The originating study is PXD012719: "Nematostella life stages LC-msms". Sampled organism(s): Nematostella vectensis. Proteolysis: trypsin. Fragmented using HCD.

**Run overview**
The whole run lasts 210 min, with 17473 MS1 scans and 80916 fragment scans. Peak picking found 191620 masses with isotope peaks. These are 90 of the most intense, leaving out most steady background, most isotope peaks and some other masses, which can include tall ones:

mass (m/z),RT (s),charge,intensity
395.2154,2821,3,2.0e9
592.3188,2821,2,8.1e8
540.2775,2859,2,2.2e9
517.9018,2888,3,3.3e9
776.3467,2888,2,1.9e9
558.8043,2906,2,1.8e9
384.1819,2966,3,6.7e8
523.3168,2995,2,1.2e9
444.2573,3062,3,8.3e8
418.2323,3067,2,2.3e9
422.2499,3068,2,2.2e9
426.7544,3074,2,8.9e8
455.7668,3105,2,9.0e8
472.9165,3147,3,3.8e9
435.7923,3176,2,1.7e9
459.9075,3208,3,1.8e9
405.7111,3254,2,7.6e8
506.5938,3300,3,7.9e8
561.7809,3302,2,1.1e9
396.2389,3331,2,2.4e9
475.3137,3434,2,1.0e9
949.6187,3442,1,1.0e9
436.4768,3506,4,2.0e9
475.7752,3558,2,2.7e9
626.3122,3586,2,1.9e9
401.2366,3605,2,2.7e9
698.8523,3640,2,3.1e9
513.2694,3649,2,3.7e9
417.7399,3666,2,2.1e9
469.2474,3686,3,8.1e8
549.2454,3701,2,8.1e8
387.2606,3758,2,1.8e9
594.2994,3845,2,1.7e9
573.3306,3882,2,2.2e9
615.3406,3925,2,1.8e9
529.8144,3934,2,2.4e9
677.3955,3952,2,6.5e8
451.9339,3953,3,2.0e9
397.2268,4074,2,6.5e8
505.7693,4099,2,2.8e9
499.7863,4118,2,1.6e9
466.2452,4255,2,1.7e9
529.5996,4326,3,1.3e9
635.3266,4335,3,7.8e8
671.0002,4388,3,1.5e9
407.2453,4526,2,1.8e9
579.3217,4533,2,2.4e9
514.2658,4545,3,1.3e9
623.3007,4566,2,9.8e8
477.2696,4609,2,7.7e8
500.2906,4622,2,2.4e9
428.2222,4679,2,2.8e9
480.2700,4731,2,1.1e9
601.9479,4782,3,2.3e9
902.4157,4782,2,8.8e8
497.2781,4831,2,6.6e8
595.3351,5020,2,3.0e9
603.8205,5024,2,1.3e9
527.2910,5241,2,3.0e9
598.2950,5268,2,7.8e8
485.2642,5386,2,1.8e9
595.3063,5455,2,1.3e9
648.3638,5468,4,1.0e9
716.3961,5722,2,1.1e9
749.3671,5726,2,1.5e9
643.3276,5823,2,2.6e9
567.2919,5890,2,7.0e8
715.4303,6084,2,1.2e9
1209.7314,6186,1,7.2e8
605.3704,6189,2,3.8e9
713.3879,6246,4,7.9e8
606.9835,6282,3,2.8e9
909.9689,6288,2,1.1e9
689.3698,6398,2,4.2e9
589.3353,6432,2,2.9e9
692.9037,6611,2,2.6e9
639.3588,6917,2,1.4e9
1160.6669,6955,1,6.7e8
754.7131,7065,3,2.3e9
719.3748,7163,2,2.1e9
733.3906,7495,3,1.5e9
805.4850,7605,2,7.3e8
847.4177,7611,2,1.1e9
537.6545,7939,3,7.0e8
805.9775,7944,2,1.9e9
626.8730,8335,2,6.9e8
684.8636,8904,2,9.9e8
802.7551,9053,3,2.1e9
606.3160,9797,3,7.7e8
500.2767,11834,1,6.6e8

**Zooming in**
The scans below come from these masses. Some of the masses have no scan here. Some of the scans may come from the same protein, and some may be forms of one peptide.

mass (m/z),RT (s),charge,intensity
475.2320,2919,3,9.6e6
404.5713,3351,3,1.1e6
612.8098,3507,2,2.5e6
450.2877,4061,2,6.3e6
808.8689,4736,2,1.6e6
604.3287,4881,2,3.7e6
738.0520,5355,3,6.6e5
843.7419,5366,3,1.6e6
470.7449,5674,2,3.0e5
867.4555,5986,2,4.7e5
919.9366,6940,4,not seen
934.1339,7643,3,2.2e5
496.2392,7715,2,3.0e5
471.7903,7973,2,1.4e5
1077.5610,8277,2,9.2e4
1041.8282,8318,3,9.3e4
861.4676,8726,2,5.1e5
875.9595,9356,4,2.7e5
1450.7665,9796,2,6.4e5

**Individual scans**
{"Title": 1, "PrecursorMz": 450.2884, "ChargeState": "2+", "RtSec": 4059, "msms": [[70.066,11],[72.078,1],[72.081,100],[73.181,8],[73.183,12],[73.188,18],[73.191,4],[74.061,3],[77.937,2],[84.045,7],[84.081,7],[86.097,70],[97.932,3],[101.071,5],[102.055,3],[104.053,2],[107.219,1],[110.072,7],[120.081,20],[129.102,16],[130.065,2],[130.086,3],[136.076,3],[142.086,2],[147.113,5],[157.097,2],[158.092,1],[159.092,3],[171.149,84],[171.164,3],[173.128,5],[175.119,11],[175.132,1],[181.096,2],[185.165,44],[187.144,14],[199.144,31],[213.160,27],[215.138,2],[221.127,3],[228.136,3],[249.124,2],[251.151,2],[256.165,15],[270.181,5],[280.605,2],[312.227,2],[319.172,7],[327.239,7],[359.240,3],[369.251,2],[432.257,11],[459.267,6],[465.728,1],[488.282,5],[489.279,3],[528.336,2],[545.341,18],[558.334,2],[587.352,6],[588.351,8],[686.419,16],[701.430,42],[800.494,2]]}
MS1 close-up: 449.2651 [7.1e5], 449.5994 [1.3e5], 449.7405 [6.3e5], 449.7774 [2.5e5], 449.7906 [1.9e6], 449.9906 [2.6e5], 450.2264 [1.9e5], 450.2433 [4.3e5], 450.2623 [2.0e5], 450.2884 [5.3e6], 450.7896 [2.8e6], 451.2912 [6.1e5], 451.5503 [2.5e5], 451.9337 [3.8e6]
Annotation: 175.119 is y1 +R; 319.172 is y3 +GS; 432.257 is y4 +L; 545.341 is y5 +L; 701.430 is y7 +GV; 800.494 is y8 +V; 199.144 is b2 +VV; 256.165 is b3 +G; 158.092 is y1-17; 171.149 is a2; 129.102 is internal-VG-28; 157.097 is internal-VG; 185.165 is internal-VL-28; 213.160 is internal-VL; 270.181 is internal-GVL; 369.251 is internal-VGVL; 72.081 is immonium V; 86.097 is immonium L/I
Rank 1: VVGVLLGSR
Est. probability: 0.99
From: 26S proteasome non-ATPase regulatory subunit 7 (NEMVEDRAFT_v1g161920, A7RRK5)

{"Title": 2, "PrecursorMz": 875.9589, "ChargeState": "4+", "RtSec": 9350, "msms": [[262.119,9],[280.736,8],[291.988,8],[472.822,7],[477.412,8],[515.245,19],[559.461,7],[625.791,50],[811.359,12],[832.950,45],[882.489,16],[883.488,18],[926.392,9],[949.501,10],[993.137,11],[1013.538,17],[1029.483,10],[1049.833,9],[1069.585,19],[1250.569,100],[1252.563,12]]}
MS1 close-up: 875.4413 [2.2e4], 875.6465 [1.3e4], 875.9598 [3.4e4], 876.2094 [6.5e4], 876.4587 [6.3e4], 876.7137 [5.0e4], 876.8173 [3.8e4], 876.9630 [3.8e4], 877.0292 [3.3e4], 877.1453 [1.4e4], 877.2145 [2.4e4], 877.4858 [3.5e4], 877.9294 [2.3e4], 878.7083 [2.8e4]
Annotation: 811.359 is y6; 926.392 is y7 +D; 1250.569 is y10 +PNL; 625.791 is y10(2+); 832.950 is b14(2+); 882.489 is b15(2+) +V; 1069.585 is b18(2+) +FNL; 262.119 is internal-FN
Rank 1: KLPVNHTIIYELQDVFNLLPNLDIEDFC[+57.0215]K
Est. probability: 0.60
From: 26S proteasome non-ATPase regulatory subunit 7 (NEMVEDRAFT_v1g161920, A7RRK5), if the peptide is right

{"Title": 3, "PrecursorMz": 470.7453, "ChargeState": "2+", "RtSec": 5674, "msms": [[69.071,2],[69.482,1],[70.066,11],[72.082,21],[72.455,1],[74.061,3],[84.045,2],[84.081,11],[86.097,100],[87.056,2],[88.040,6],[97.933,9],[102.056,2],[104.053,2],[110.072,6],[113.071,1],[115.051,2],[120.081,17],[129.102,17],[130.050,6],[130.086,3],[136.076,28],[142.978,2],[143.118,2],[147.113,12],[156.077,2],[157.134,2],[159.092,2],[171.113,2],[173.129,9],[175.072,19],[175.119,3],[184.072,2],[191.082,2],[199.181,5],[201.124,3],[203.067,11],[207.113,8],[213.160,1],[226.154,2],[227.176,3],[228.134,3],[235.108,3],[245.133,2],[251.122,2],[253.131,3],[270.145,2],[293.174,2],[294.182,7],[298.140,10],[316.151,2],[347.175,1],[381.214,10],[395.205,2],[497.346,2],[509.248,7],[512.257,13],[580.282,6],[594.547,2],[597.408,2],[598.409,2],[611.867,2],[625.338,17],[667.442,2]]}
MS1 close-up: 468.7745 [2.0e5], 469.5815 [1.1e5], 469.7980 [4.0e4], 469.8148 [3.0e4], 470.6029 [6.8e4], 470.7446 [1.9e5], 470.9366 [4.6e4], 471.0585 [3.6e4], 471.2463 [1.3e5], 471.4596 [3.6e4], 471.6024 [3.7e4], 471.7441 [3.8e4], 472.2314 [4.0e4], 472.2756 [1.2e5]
Annotation: 147.113 is y1 +K; 294.182 is y2 +F; 381.214 is y3 +S; 512.257 is y4 +M; 625.338 is y5 +L; 203.067 is b2 +DS; 316.151 is b3 +L; 129.102 is y1-18; 130.086 is y1-17; 298.140 is b3-18; 88.040 is a1; 175.072 is a2; 173.129 is internal-SL-28; 199.181 is internal-LL-28; 201.124 is internal-SL; 207.113 is internal-SF-28; 227.176 is internal-LL; 235.108 is internal-SF; 245.133 is internal-LM; 84.081 is immonium K-17; 86.097 is immonium L/I; 104.053 is immonium M; 120.081 is immonium F
Rank 1: DSLLMSFK
Est. probability: 0.99
From: Cleavage and polyadenylation specificity factor subunit 1 (NEMVEDRAFT_v1g191927, A7SP44)

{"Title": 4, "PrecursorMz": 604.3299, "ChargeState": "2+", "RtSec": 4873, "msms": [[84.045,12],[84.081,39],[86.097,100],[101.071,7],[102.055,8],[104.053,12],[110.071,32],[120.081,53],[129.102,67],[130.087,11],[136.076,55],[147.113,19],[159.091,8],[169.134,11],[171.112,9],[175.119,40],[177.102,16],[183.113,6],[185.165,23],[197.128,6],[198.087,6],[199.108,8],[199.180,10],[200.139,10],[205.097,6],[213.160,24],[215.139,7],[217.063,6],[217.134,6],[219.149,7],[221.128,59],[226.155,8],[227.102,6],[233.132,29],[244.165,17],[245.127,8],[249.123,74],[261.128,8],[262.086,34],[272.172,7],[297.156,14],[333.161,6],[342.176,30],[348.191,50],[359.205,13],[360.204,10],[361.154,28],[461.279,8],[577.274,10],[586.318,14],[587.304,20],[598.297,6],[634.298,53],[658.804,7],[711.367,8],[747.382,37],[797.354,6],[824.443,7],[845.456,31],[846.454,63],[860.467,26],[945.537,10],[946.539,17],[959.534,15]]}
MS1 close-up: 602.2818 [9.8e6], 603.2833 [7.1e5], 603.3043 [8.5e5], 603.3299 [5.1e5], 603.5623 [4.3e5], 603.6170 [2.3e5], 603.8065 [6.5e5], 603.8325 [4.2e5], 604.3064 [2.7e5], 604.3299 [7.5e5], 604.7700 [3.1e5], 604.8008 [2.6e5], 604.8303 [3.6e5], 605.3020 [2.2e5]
Annotation: 147.113 is y1 +K; 577.274 is y7; 634.298 is y8 +G; 747.382 is y9 +I; 860.467 is y10 +I; 959.534 is y11 +V; 249.123 is b2 +TF; 348.191 is b3 +V; 461.279 is b4 +I; 129.102 is y1-18; 130.087 is y1-17; 261.128 is y2-17; 221.128 is a2; 84.081 is immonium K-17; 86.097 is immonium L/I; 104.053 is immonium M; 120.081 is immonium F
Rank 1: TFVIIGGGGAGMK
Est. probability: 0.99
From: Rieske domain-containing protein (NEMVEDRAFT_v1g86396, A7RMA2)

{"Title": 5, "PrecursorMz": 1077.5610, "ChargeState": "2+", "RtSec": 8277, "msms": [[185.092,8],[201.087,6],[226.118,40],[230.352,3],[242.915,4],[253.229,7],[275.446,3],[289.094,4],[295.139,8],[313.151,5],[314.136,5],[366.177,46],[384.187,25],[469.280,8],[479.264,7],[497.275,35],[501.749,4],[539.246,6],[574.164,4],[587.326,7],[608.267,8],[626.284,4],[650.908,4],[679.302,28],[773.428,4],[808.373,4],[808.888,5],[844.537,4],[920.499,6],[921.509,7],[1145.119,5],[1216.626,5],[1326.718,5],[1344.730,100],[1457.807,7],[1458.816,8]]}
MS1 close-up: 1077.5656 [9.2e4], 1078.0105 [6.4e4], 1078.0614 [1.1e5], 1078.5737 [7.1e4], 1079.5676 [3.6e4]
Annotation: 587.326 is y5; 773.428 is y7 +SV; 920.499 is y8 +F; 1344.730 is y12; 1457.807 is y13 +I; 185.092 is b2 +[+42.0106]-AA; 314.136 is b3 +E; 539.246 is b5 +PQ; 626.284 is b6 +S; 1326.718 is y12-18; 608.267 is b6-18; 679.302 is b7-18; 1216.626 is b12-18; 201.087 is internal-AE; 226.118 is internal-PQ; 295.139 is internal-PQS-18; 313.151 is internal-PQS; 384.187 is internal-PQSA; 497.275 is internal-PQSAI; 921.509 is y8 iso1; 1458.816 is y13 iso1
Rank 1: [+42.0106]-AAEPQSAIPIVDFSVFGVHK
Est. probability: 0.90
From: Non-haem dioxygenase N-terminal domain-containing protein (NEMVEDRAFT_v1g243205, A7S6H3)

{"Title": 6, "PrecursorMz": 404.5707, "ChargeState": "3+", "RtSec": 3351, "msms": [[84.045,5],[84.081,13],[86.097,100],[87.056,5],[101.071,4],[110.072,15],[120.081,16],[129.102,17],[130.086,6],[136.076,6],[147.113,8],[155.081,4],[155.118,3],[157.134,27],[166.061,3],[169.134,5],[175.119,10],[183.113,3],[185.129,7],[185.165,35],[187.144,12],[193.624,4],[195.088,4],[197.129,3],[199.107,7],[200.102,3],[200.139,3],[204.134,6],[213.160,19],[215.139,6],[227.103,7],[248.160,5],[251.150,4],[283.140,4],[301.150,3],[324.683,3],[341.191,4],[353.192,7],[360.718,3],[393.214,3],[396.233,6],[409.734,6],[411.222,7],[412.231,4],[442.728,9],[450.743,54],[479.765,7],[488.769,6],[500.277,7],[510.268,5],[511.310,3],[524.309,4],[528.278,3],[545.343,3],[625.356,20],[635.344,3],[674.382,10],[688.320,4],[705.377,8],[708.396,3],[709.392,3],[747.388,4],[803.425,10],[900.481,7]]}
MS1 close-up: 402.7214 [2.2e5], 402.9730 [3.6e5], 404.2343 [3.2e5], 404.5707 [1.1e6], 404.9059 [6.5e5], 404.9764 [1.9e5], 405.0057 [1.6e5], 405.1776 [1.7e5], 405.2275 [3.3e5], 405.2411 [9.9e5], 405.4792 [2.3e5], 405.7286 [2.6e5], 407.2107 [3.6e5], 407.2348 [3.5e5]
Annotation: 175.119 is y1 +R; 545.343 is y4 +ELK; 674.382 is y5 +E; 803.425 is y6 +E; 900.481 is y7 +P; 450.743 is y7(2+); 500.277 is y8(2+) +V; 213.160 is b2 +VL; 200.139 is y3-17(2+); 393.214 is y6-18(2+); 185.165 is a2; 169.134 is internal-VP-28; 197.129 is internal-VP; 199.107 is internal-PE-28; 227.103 is internal-PE; 84.045 is immonium E-18; 84.081 is immonium K-17; 86.097 is immonium L/I
Rank 1: VLVPEEELKR
Est. probability: 0.99
From: Non-haem dioxygenase N-terminal domain-containing protein (NEMVEDRAFT_v1g243205, A7S6H3)

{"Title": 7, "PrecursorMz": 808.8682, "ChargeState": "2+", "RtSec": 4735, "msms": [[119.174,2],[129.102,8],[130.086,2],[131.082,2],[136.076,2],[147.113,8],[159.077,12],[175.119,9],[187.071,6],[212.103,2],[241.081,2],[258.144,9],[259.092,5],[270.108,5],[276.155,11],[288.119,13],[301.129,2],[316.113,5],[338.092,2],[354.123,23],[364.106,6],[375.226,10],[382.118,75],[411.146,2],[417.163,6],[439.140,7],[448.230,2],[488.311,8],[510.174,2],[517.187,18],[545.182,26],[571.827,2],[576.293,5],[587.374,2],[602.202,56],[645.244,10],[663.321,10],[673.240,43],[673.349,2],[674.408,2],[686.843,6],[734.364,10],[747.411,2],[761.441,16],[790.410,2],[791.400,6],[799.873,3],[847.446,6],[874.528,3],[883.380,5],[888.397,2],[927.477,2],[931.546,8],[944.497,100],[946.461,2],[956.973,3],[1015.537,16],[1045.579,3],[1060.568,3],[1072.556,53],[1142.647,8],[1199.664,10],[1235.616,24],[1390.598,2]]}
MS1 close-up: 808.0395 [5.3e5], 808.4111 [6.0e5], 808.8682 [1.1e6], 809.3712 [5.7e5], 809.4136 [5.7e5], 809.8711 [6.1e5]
Annotation: 175.119 is y1 +R; 448.230 is y3 +LC[+57.0215]; 576.293 is y5 +GA; 663.321 is y6 +S; 734.364 is y7 +A; 847.446 is y8 +L; 944.497 is y9 +P; 1015.537 is y10 +A; 1072.556 is y11 +G; 1235.616 is y12 +Y; 686.843 is y13(2+) +H; 382.118 is b3 +C[+39.9949]TH; 545.182 is b4 +Y; 602.202 is b5 +G; 673.240 is b6 +A; 883.380 is b8 +PL; 927.477 is y9-17; 364.106 is b3-18; 354.123 is a3; 517.187 is a4; 645.244 is a6; 131.082 is internal-AS-28; 159.077 is internal-AS; 301.129 is internal-HY; 136.076 is immonium Y
Rank 1: C[+39.9949]THYGAPLASGALC[+57.0215]R
Est. probability: 0.75
From: Rieske domain-containing protein (NEMVEDRAFT_v1g86396, A7RMA2), if the peptide is right

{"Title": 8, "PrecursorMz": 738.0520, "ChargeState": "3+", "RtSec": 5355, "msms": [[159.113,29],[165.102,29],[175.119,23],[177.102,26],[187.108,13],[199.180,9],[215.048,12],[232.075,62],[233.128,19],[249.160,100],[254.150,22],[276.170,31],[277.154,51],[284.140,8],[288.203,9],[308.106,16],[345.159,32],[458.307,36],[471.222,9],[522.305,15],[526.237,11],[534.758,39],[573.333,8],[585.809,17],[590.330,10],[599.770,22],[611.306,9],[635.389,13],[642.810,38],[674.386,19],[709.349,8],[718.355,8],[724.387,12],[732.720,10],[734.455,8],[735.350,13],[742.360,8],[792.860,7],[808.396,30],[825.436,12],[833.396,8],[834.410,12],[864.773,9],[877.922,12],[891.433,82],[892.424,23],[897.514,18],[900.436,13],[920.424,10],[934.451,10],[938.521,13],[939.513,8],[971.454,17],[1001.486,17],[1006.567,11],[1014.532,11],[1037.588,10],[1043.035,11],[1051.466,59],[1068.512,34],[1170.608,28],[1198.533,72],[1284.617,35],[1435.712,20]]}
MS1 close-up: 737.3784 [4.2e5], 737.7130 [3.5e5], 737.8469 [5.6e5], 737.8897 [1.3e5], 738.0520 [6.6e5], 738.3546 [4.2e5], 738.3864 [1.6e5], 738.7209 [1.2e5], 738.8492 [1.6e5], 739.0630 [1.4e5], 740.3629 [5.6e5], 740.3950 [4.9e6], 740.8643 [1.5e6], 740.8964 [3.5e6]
Annotation: 175.119 is y1 +R; 276.170 is y2 +T; 522.305 is y4 +FV; 635.389 is y5 +L; 734.455 is y6 +V; 1006.567 is y10; 1435.712 is y14; 718.355 is y14(2+); 187.108 is b2 +SV; 709.349 is y14-18(2+); 159.113 is a2
Rank 1: SVFTNKVPDGC[+57.0215]GGGTVLFVTR selected as M+1
Est. probability: 0.85
From: Aminotransferase class V domain-containing protein (NEMVEDRAFT_v1g121164, A7SK32)

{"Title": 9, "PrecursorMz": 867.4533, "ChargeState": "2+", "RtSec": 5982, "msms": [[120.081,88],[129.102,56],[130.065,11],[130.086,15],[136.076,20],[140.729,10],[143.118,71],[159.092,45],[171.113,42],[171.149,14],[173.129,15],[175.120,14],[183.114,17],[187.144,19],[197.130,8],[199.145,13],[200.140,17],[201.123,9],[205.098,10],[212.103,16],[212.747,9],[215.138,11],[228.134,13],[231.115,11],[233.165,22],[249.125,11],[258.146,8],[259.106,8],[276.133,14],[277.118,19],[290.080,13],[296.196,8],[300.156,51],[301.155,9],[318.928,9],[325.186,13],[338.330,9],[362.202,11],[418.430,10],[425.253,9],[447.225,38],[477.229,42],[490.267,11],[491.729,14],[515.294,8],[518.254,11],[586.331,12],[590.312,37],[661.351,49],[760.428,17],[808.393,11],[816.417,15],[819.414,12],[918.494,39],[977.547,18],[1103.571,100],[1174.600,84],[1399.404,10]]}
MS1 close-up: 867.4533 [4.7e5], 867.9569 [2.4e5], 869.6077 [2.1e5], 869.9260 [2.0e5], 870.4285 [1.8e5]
Annotation: 362.202 is y3 +NTK; 477.229 is y4 +D; 590.312 is y5 +L; 661.351 is y6 +A; 760.428 is y7 +V; 918.494 is y9 +SA; 1103.571 is y11 +GQ; 1174.600 is y12 +A; 171.113 is b2 +GI; 300.156 is b3 +E; 447.225 is b4 +F; 816.417 is b8; 129.102 is y1-18; 130.086 is y1-17; 143.118 is a2; 249.125 is internal-EF-28; 258.146 is internal-SAV; 259.106 is internal-EF-18; 277.118 is internal-EF; 120.081 is immonium F
Rank 1: GIEFLAGQSAVALDNTK
Est. probability: 0.99
From: Rieske domain-containing protein (NEMVEDRAFT_v1g86396, A7RMA2)

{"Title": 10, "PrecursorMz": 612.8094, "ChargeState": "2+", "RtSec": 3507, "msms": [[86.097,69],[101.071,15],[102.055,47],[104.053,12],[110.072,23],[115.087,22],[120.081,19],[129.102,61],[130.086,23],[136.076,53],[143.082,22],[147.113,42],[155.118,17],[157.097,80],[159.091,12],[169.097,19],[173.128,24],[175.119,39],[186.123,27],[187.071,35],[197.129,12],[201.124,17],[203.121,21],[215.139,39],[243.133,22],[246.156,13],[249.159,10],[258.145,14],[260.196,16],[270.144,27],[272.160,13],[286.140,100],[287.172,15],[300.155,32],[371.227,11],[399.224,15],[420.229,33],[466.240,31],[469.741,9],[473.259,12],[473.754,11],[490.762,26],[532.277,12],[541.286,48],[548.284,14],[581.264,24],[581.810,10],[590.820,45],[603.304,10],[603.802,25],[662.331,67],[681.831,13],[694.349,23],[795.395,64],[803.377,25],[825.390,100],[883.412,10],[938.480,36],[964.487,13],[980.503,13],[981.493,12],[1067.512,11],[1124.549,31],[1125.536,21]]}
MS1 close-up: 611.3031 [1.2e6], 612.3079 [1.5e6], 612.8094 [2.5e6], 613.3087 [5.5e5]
Annotation: 147.113 is y1 +K; 260.196 is y2 +I; 420.229 is y3 +C[+57.0215]; 548.284 is y4 +Q; 662.331 is y5 +N; 825.390 is y6 +Y; 938.480 is y7 +L; 469.741 is y7(2+); 1067.512 is y8 +E; 1124.549 is y9 +G; 157.097 is b2 +VG; 286.140 is b3 +E; 399.224 is b4 +L; 130.086 is y1-17; 129.102 is a2; 258.145 is a3; 371.227 is a4; 603.304 is precursor-18(2+); 603.802 is precursor-17(2+); 187.071 is internal-GE; 215.139 is internal-EL-28; 243.133 is internal-EL; 300.155 is internal-GEL; 86.097 is immonium L/I; 101.071 is immonium Q; 102.055 is immonium E; 136.076 is immonium Y
Rank 1: VGELYNQC[+57.0215]IK selected as M+1
Est. probability: 0.99
From: Non-haem dioxygenase N-terminal domain-containing protein (NEMVEDRAFT_v1g243205, A7S6H3)

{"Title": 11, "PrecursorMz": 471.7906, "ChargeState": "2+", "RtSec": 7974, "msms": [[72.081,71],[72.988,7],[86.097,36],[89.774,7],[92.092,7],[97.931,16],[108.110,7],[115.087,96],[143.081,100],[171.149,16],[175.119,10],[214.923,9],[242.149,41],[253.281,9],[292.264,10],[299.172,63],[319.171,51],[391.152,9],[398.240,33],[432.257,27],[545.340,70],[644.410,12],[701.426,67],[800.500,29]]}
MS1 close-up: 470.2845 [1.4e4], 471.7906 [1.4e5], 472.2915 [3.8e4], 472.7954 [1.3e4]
Against scan 1, this peptide measures about 43.00 Da heavier. The peaks in common include that scan's y1, y3, y4, y5, y7 and y8. Moved by the same mass: that scan's b2 to 242.149, b3 to 299.172.
Annotation: 175.119 is y1 +R; 319.171 is y3 +GS; 432.257 is y4 +L; 545.340 is y5 +L; 644.410 is y6 +V; 701.426 is y7 +G; 800.500 is y8 +V; 143.081 is b1 +[+43.0058]-V; 242.149 is b2 +V; 299.172 is b3 +G; 398.240 is b4 +V; 115.087 is a1; 72.081 is immonium V; 86.097 is immonium L/I
Rank 1: [+43.0058]-VVGVLLGSR
Est. probability: 0.90
From: 26S proteasome non-ATPase regulatory subunit 7 (NEMVEDRAFT_v1g161920, A7RRK5)

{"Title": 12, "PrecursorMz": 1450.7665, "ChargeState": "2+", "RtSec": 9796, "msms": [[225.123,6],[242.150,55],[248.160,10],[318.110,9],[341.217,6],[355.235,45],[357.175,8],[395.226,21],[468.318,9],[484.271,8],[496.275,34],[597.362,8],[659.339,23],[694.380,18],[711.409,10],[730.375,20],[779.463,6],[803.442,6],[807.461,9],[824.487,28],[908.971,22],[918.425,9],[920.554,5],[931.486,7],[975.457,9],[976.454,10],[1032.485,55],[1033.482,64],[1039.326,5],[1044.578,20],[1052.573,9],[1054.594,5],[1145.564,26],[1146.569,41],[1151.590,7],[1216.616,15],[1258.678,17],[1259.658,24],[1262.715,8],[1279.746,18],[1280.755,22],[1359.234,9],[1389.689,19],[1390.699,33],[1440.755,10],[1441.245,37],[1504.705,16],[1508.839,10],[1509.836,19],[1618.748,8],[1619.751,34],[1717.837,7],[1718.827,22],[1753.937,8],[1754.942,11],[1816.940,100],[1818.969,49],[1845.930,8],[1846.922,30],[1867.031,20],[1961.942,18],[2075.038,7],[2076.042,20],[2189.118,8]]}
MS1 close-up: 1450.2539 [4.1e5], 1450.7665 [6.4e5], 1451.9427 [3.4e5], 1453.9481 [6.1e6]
Annotation: none made
Rank 1: none found

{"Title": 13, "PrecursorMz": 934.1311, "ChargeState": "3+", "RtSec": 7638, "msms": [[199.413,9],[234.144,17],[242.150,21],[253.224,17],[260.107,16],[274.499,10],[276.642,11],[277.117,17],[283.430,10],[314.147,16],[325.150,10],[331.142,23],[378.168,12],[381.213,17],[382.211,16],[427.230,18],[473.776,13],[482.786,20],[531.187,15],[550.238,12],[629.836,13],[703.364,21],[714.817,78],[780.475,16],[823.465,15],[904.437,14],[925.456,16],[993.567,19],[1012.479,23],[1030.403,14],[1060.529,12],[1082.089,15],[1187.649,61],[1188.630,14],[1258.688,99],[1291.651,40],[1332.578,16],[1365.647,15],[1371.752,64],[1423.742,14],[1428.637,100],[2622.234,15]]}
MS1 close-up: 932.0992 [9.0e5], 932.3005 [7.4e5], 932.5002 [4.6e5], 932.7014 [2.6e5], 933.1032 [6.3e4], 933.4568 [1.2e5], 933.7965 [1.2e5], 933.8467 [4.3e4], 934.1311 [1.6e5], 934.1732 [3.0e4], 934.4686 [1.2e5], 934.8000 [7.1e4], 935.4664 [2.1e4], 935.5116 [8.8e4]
Annotation: 234.144 is y2 +SK; 381.213 is y3 +F; 1428.637 is y12; 714.817 is y12(2+); 780.475 is b7; 1258.688 is b11; 629.836 is b11(2+); 1371.752 is b12 +L; 482.786 is b9-18(2+); 277.117 is internal-FE; 378.168 is internal-TFE; 531.187 is internal-PGC[+57.0215]TD
Rank 1: SIRPQVVTTFELPGC[+57.0215]TDMWTVFSK selected as M+1
Est. probability: 0.60
From: Cleavage and polyadenylation specificity factor subunit 1 (NEMVEDRAFT_v1g191927, A7SP44), if the peptide is right

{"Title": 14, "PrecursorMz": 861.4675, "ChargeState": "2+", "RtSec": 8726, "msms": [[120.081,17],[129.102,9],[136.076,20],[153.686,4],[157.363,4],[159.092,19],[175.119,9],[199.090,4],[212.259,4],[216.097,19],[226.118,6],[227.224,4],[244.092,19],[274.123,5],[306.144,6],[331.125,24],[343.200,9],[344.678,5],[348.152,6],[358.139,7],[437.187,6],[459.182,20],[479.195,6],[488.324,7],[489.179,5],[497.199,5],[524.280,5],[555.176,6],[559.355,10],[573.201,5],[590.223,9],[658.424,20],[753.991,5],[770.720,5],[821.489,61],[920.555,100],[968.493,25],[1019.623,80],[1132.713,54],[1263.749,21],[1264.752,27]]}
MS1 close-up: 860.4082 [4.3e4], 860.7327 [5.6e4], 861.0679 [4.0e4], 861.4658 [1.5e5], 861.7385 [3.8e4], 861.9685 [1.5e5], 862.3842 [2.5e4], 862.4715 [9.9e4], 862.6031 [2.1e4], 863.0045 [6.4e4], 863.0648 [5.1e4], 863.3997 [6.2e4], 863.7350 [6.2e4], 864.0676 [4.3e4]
Annotation: 175.119 is y1 +R; 488.324 is y4 +SLI; 559.355 is y5 +A; 658.424 is y6 +V; 821.489 is y7 +Y; 920.555 is y8 +V; 1019.623 is y9 +V; 1132.713 is y10 +L; 1263.749 is y11 +M; 216.097 is b2 +TN; 331.125 is b3 +D; 459.182 is b4 +Q; 590.223 is b5 +M; 573.201 is b5-17; 244.092 is internal-DQ; 489.179 is internal-NDQM; 136.076 is immonium Y; 1264.752 is y11 iso1
Rank 1: TNDQMLVVYVASLIR
Est. probability: 0.99
From: 26S proteasome non-ATPase regulatory subunit 7 (NEMVEDRAFT_v1g161920, A7RRK5)

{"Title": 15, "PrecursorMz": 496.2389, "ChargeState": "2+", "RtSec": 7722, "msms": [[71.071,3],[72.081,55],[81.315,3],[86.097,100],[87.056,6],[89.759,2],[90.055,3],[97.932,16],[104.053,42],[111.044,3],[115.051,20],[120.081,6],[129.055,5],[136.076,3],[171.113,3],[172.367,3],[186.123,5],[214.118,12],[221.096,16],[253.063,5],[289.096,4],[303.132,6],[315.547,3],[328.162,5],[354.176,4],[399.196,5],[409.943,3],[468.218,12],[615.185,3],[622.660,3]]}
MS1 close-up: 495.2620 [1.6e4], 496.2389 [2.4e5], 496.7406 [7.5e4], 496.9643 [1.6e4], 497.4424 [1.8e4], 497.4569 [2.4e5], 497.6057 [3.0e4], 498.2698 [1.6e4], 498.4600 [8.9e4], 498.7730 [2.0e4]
Annotation: 90.055 is y1 +A; 221.096 is y2 +M; 115.051 is b1 +[+43.0058]-A; 214.118 is b2 +V; 328.162 is b4 +GG; 399.196 is b5 +A; 87.056 is a1; 186.123 is a2; 289.096 is internal-GAC[+57.0215]; 72.081 is immonium V; 86.097 is immonium L/I; 104.053 is immonium M
Rank 1: [+43.0058]-AVGGAC[+57.0215]VLMA
Est. probability: 0.90
From: Large ribosomal subunit protein uL15 (NEMVEDRAFT_v1g85854, A7RLF6)

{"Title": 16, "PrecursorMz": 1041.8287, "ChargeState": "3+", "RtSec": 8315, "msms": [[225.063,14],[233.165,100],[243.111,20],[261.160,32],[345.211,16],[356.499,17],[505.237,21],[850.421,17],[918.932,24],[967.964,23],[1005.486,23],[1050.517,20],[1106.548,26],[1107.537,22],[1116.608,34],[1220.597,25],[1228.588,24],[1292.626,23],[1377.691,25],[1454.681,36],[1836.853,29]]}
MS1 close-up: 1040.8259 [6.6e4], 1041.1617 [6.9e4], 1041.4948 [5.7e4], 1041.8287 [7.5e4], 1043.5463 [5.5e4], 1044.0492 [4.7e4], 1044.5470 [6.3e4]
Annotation: 1005.486 is y9; 1106.548 is y10 +T; 1220.597 is y11 +N; 1454.681 is y13 +YA; 967.964 is y17(2+); 261.160 is b2 +FI; 505.237 is b4 +ED; 850.421 is y8-18; 233.165 is a2; 243.111 is internal-QN
Rank 1: FIEDYIQNYVYAFYANTHTTTTTTSR selected as M+3
Est. probability: 0.85
From: Aminotransferase class V domain-containing protein (NEMVEDRAFT_v1g121164, A7SK32)

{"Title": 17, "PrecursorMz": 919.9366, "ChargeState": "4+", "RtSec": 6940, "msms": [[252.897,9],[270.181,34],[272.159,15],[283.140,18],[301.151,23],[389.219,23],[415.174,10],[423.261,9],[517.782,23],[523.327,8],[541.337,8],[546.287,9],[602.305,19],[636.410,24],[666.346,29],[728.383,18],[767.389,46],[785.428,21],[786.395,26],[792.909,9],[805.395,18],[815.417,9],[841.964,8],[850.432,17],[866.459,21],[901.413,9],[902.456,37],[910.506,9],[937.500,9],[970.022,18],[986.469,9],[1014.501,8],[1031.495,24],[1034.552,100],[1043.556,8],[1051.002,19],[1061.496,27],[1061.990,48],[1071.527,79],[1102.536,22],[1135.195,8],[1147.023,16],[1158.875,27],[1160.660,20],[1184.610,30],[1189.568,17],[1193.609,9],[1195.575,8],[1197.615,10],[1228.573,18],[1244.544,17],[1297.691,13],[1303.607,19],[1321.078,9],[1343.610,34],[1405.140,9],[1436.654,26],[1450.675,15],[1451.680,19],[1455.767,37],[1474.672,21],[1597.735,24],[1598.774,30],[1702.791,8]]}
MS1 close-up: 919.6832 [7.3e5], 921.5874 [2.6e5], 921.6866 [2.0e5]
Annotation: 423.261 is y3 +YLK; 666.346 is y6 +GGE; 767.389 is y7 +T; 866.459 is y8 +V; 937.500 is y9 +A; 1034.552 is y10 +P; 517.782 is y10(2+); 1197.615 is y11 +Y; 986.469 is y18(2+); 1051.002 is y19(2+) +E; 1436.654 is y26(2+); 272.159 is b3 +SIA; 1014.501 is b9; 1244.544 is b11 +DD; 1343.610 is b12 +V; 1474.672 is b13 +M; 1702.791 is b15 +VE; 389.219 is internal-KYP
Rank 1: SIAFFVHPDDDVMVEC[+57.0215]LDGSNKYPAVTGGEYLK selected as M+3
Est. probability: 0.90
From: Non-haem dioxygenase N-terminal domain-containing protein (NEMVEDRAFT_v1g243205, A7S6H3)

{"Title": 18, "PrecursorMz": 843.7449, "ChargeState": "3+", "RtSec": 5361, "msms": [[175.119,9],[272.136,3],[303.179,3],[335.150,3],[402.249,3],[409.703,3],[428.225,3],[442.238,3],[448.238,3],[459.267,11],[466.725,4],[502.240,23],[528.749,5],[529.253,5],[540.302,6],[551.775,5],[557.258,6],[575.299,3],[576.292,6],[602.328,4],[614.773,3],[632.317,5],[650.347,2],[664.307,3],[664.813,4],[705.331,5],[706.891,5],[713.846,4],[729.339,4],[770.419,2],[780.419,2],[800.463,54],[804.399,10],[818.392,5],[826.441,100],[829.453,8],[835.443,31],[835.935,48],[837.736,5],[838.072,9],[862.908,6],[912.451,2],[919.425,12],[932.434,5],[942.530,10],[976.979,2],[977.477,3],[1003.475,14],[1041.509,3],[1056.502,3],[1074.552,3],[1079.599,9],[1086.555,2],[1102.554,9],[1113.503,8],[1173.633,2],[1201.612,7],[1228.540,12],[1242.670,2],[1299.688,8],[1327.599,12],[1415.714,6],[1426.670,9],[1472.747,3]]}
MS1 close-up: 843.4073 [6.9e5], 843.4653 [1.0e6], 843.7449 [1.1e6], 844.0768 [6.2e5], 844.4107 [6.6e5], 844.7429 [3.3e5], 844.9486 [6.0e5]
Annotation: none made
Rank 1: unidentified

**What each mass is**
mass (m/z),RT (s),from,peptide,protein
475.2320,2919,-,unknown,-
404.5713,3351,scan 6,VLVPEEELKR,Non-haem dioxygenase N-terminal domain-containing protein (A7S6H3)
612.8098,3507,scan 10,VGELYNQC[+57.0215]IK selected as M+1,Non-haem dioxygenase N-terminal domain-containing protein (A7S6H3)
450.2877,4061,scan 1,VVGVLLGSR,26S proteasome non-ATPase regulatory subunit 7 (A7RRK5)
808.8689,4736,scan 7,C[+39.9949]THYGAPLASGALC[+57.0215]R (uncertain),"Rieske domain-containing protein (A7RMA2), if the peptide is right"
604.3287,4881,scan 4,TFVIIGGGGAGMK,Rieske domain-containing protein (A7RMA2)
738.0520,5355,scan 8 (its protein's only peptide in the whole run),SVFTNKVPDGC[+57.0215]GGGTVLFVTR selected as M+1,Aminotransferase class V domain-containing protein (A7SK32) (rests on one peptide)
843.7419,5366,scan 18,unknown,-
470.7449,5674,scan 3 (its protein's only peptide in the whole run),DSLLMSFK,Cleavage and polyadenylation specificity factor subunit 1 (A7SP44) (rests on one peptide)
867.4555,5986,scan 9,GIEFLAGQSAVALDNTK,Rieske domain-containing protein (A7RMA2)
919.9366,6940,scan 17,SIAFFVHPDDDVMVEC[+57.0215]LDGSNKYPAVTGGEYLK selected as M+3,Non-haem dioxygenase N-terminal domain-containing protein (A7S6H3)
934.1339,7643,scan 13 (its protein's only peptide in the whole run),SIRPQVVTTFELPGC[+57.0215]TDMWTVFSK selected as M+1 (uncertain),"Cleavage and polyadenylation specificity factor subunit 1 (A7SP44), if the peptide is right (rests on one peptide)"
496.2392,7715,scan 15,[+43.0058]-AVGGAC[+57.0215]VLMA,Large ribosomal subunit protein uL15 (A7RLF6)
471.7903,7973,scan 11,[+43.0058]-VVGVLLGSR,26S proteasome non-ATPase regulatory subunit 7 (A7RRK5)
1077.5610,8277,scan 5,[+42.0106]-AAEPQSAIPIVDFSVFGVHK,Non-haem dioxygenase N-terminal domain-containing protein (A7S6H3)
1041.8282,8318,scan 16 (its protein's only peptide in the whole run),FIEDYIQNYVYAFYANTHTTTTTTSR selected as M+3,Aminotransferase class V domain-containing protein (A7SK32) (rests on one peptide)
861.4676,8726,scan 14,TNDQMLVVYVASLIR,26S proteasome non-ATPase regulatory subunit 7 (A7RRK5)
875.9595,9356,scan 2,KLPVNHTIIYELQDVFNLLPNLDIEDFC[+57.0215]K (uncertain),"26S proteasome non-ATPase regulatory subunit 7 (A7RRK5), if the peptide is right"
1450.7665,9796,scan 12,unknown,-

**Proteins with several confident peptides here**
- Scans 1, 11 and 14: 2 peptides of 26S proteasome non-ATPase regulatory subunit 7 (NEMVEDRAFT_v1g161920, A7RRK5). These scans cover residues 37-45 and 255-269 of its 335 residues. Scan 2 may belong here too.
- Scans 4 and 9: 2 peptides of Rieske domain-containing protein (NEMVEDRAFT_v1g86396, A7RMA2). These scans cover residues 131-143 and 196-212 of its 509 residues. Scan 7 may belong here too.
- Scans 5, 6, 10 and 17: 4 peptides of Non-haem dioxygenase N-terminal domain-containing protein (NEMVEDRAFT_v1g243205, A7S6H3). These scans cover residues 2-21, 97-106, 189-198 and 204-236 of its 245 residues.
- Scans 8 and 16: 2 peptides of Aminotransferase class V domain-containing protein (NEMVEDRAFT_v1g121164, A7SK32). These scans cover residues 42-67 and 252-272 of its 465 residues.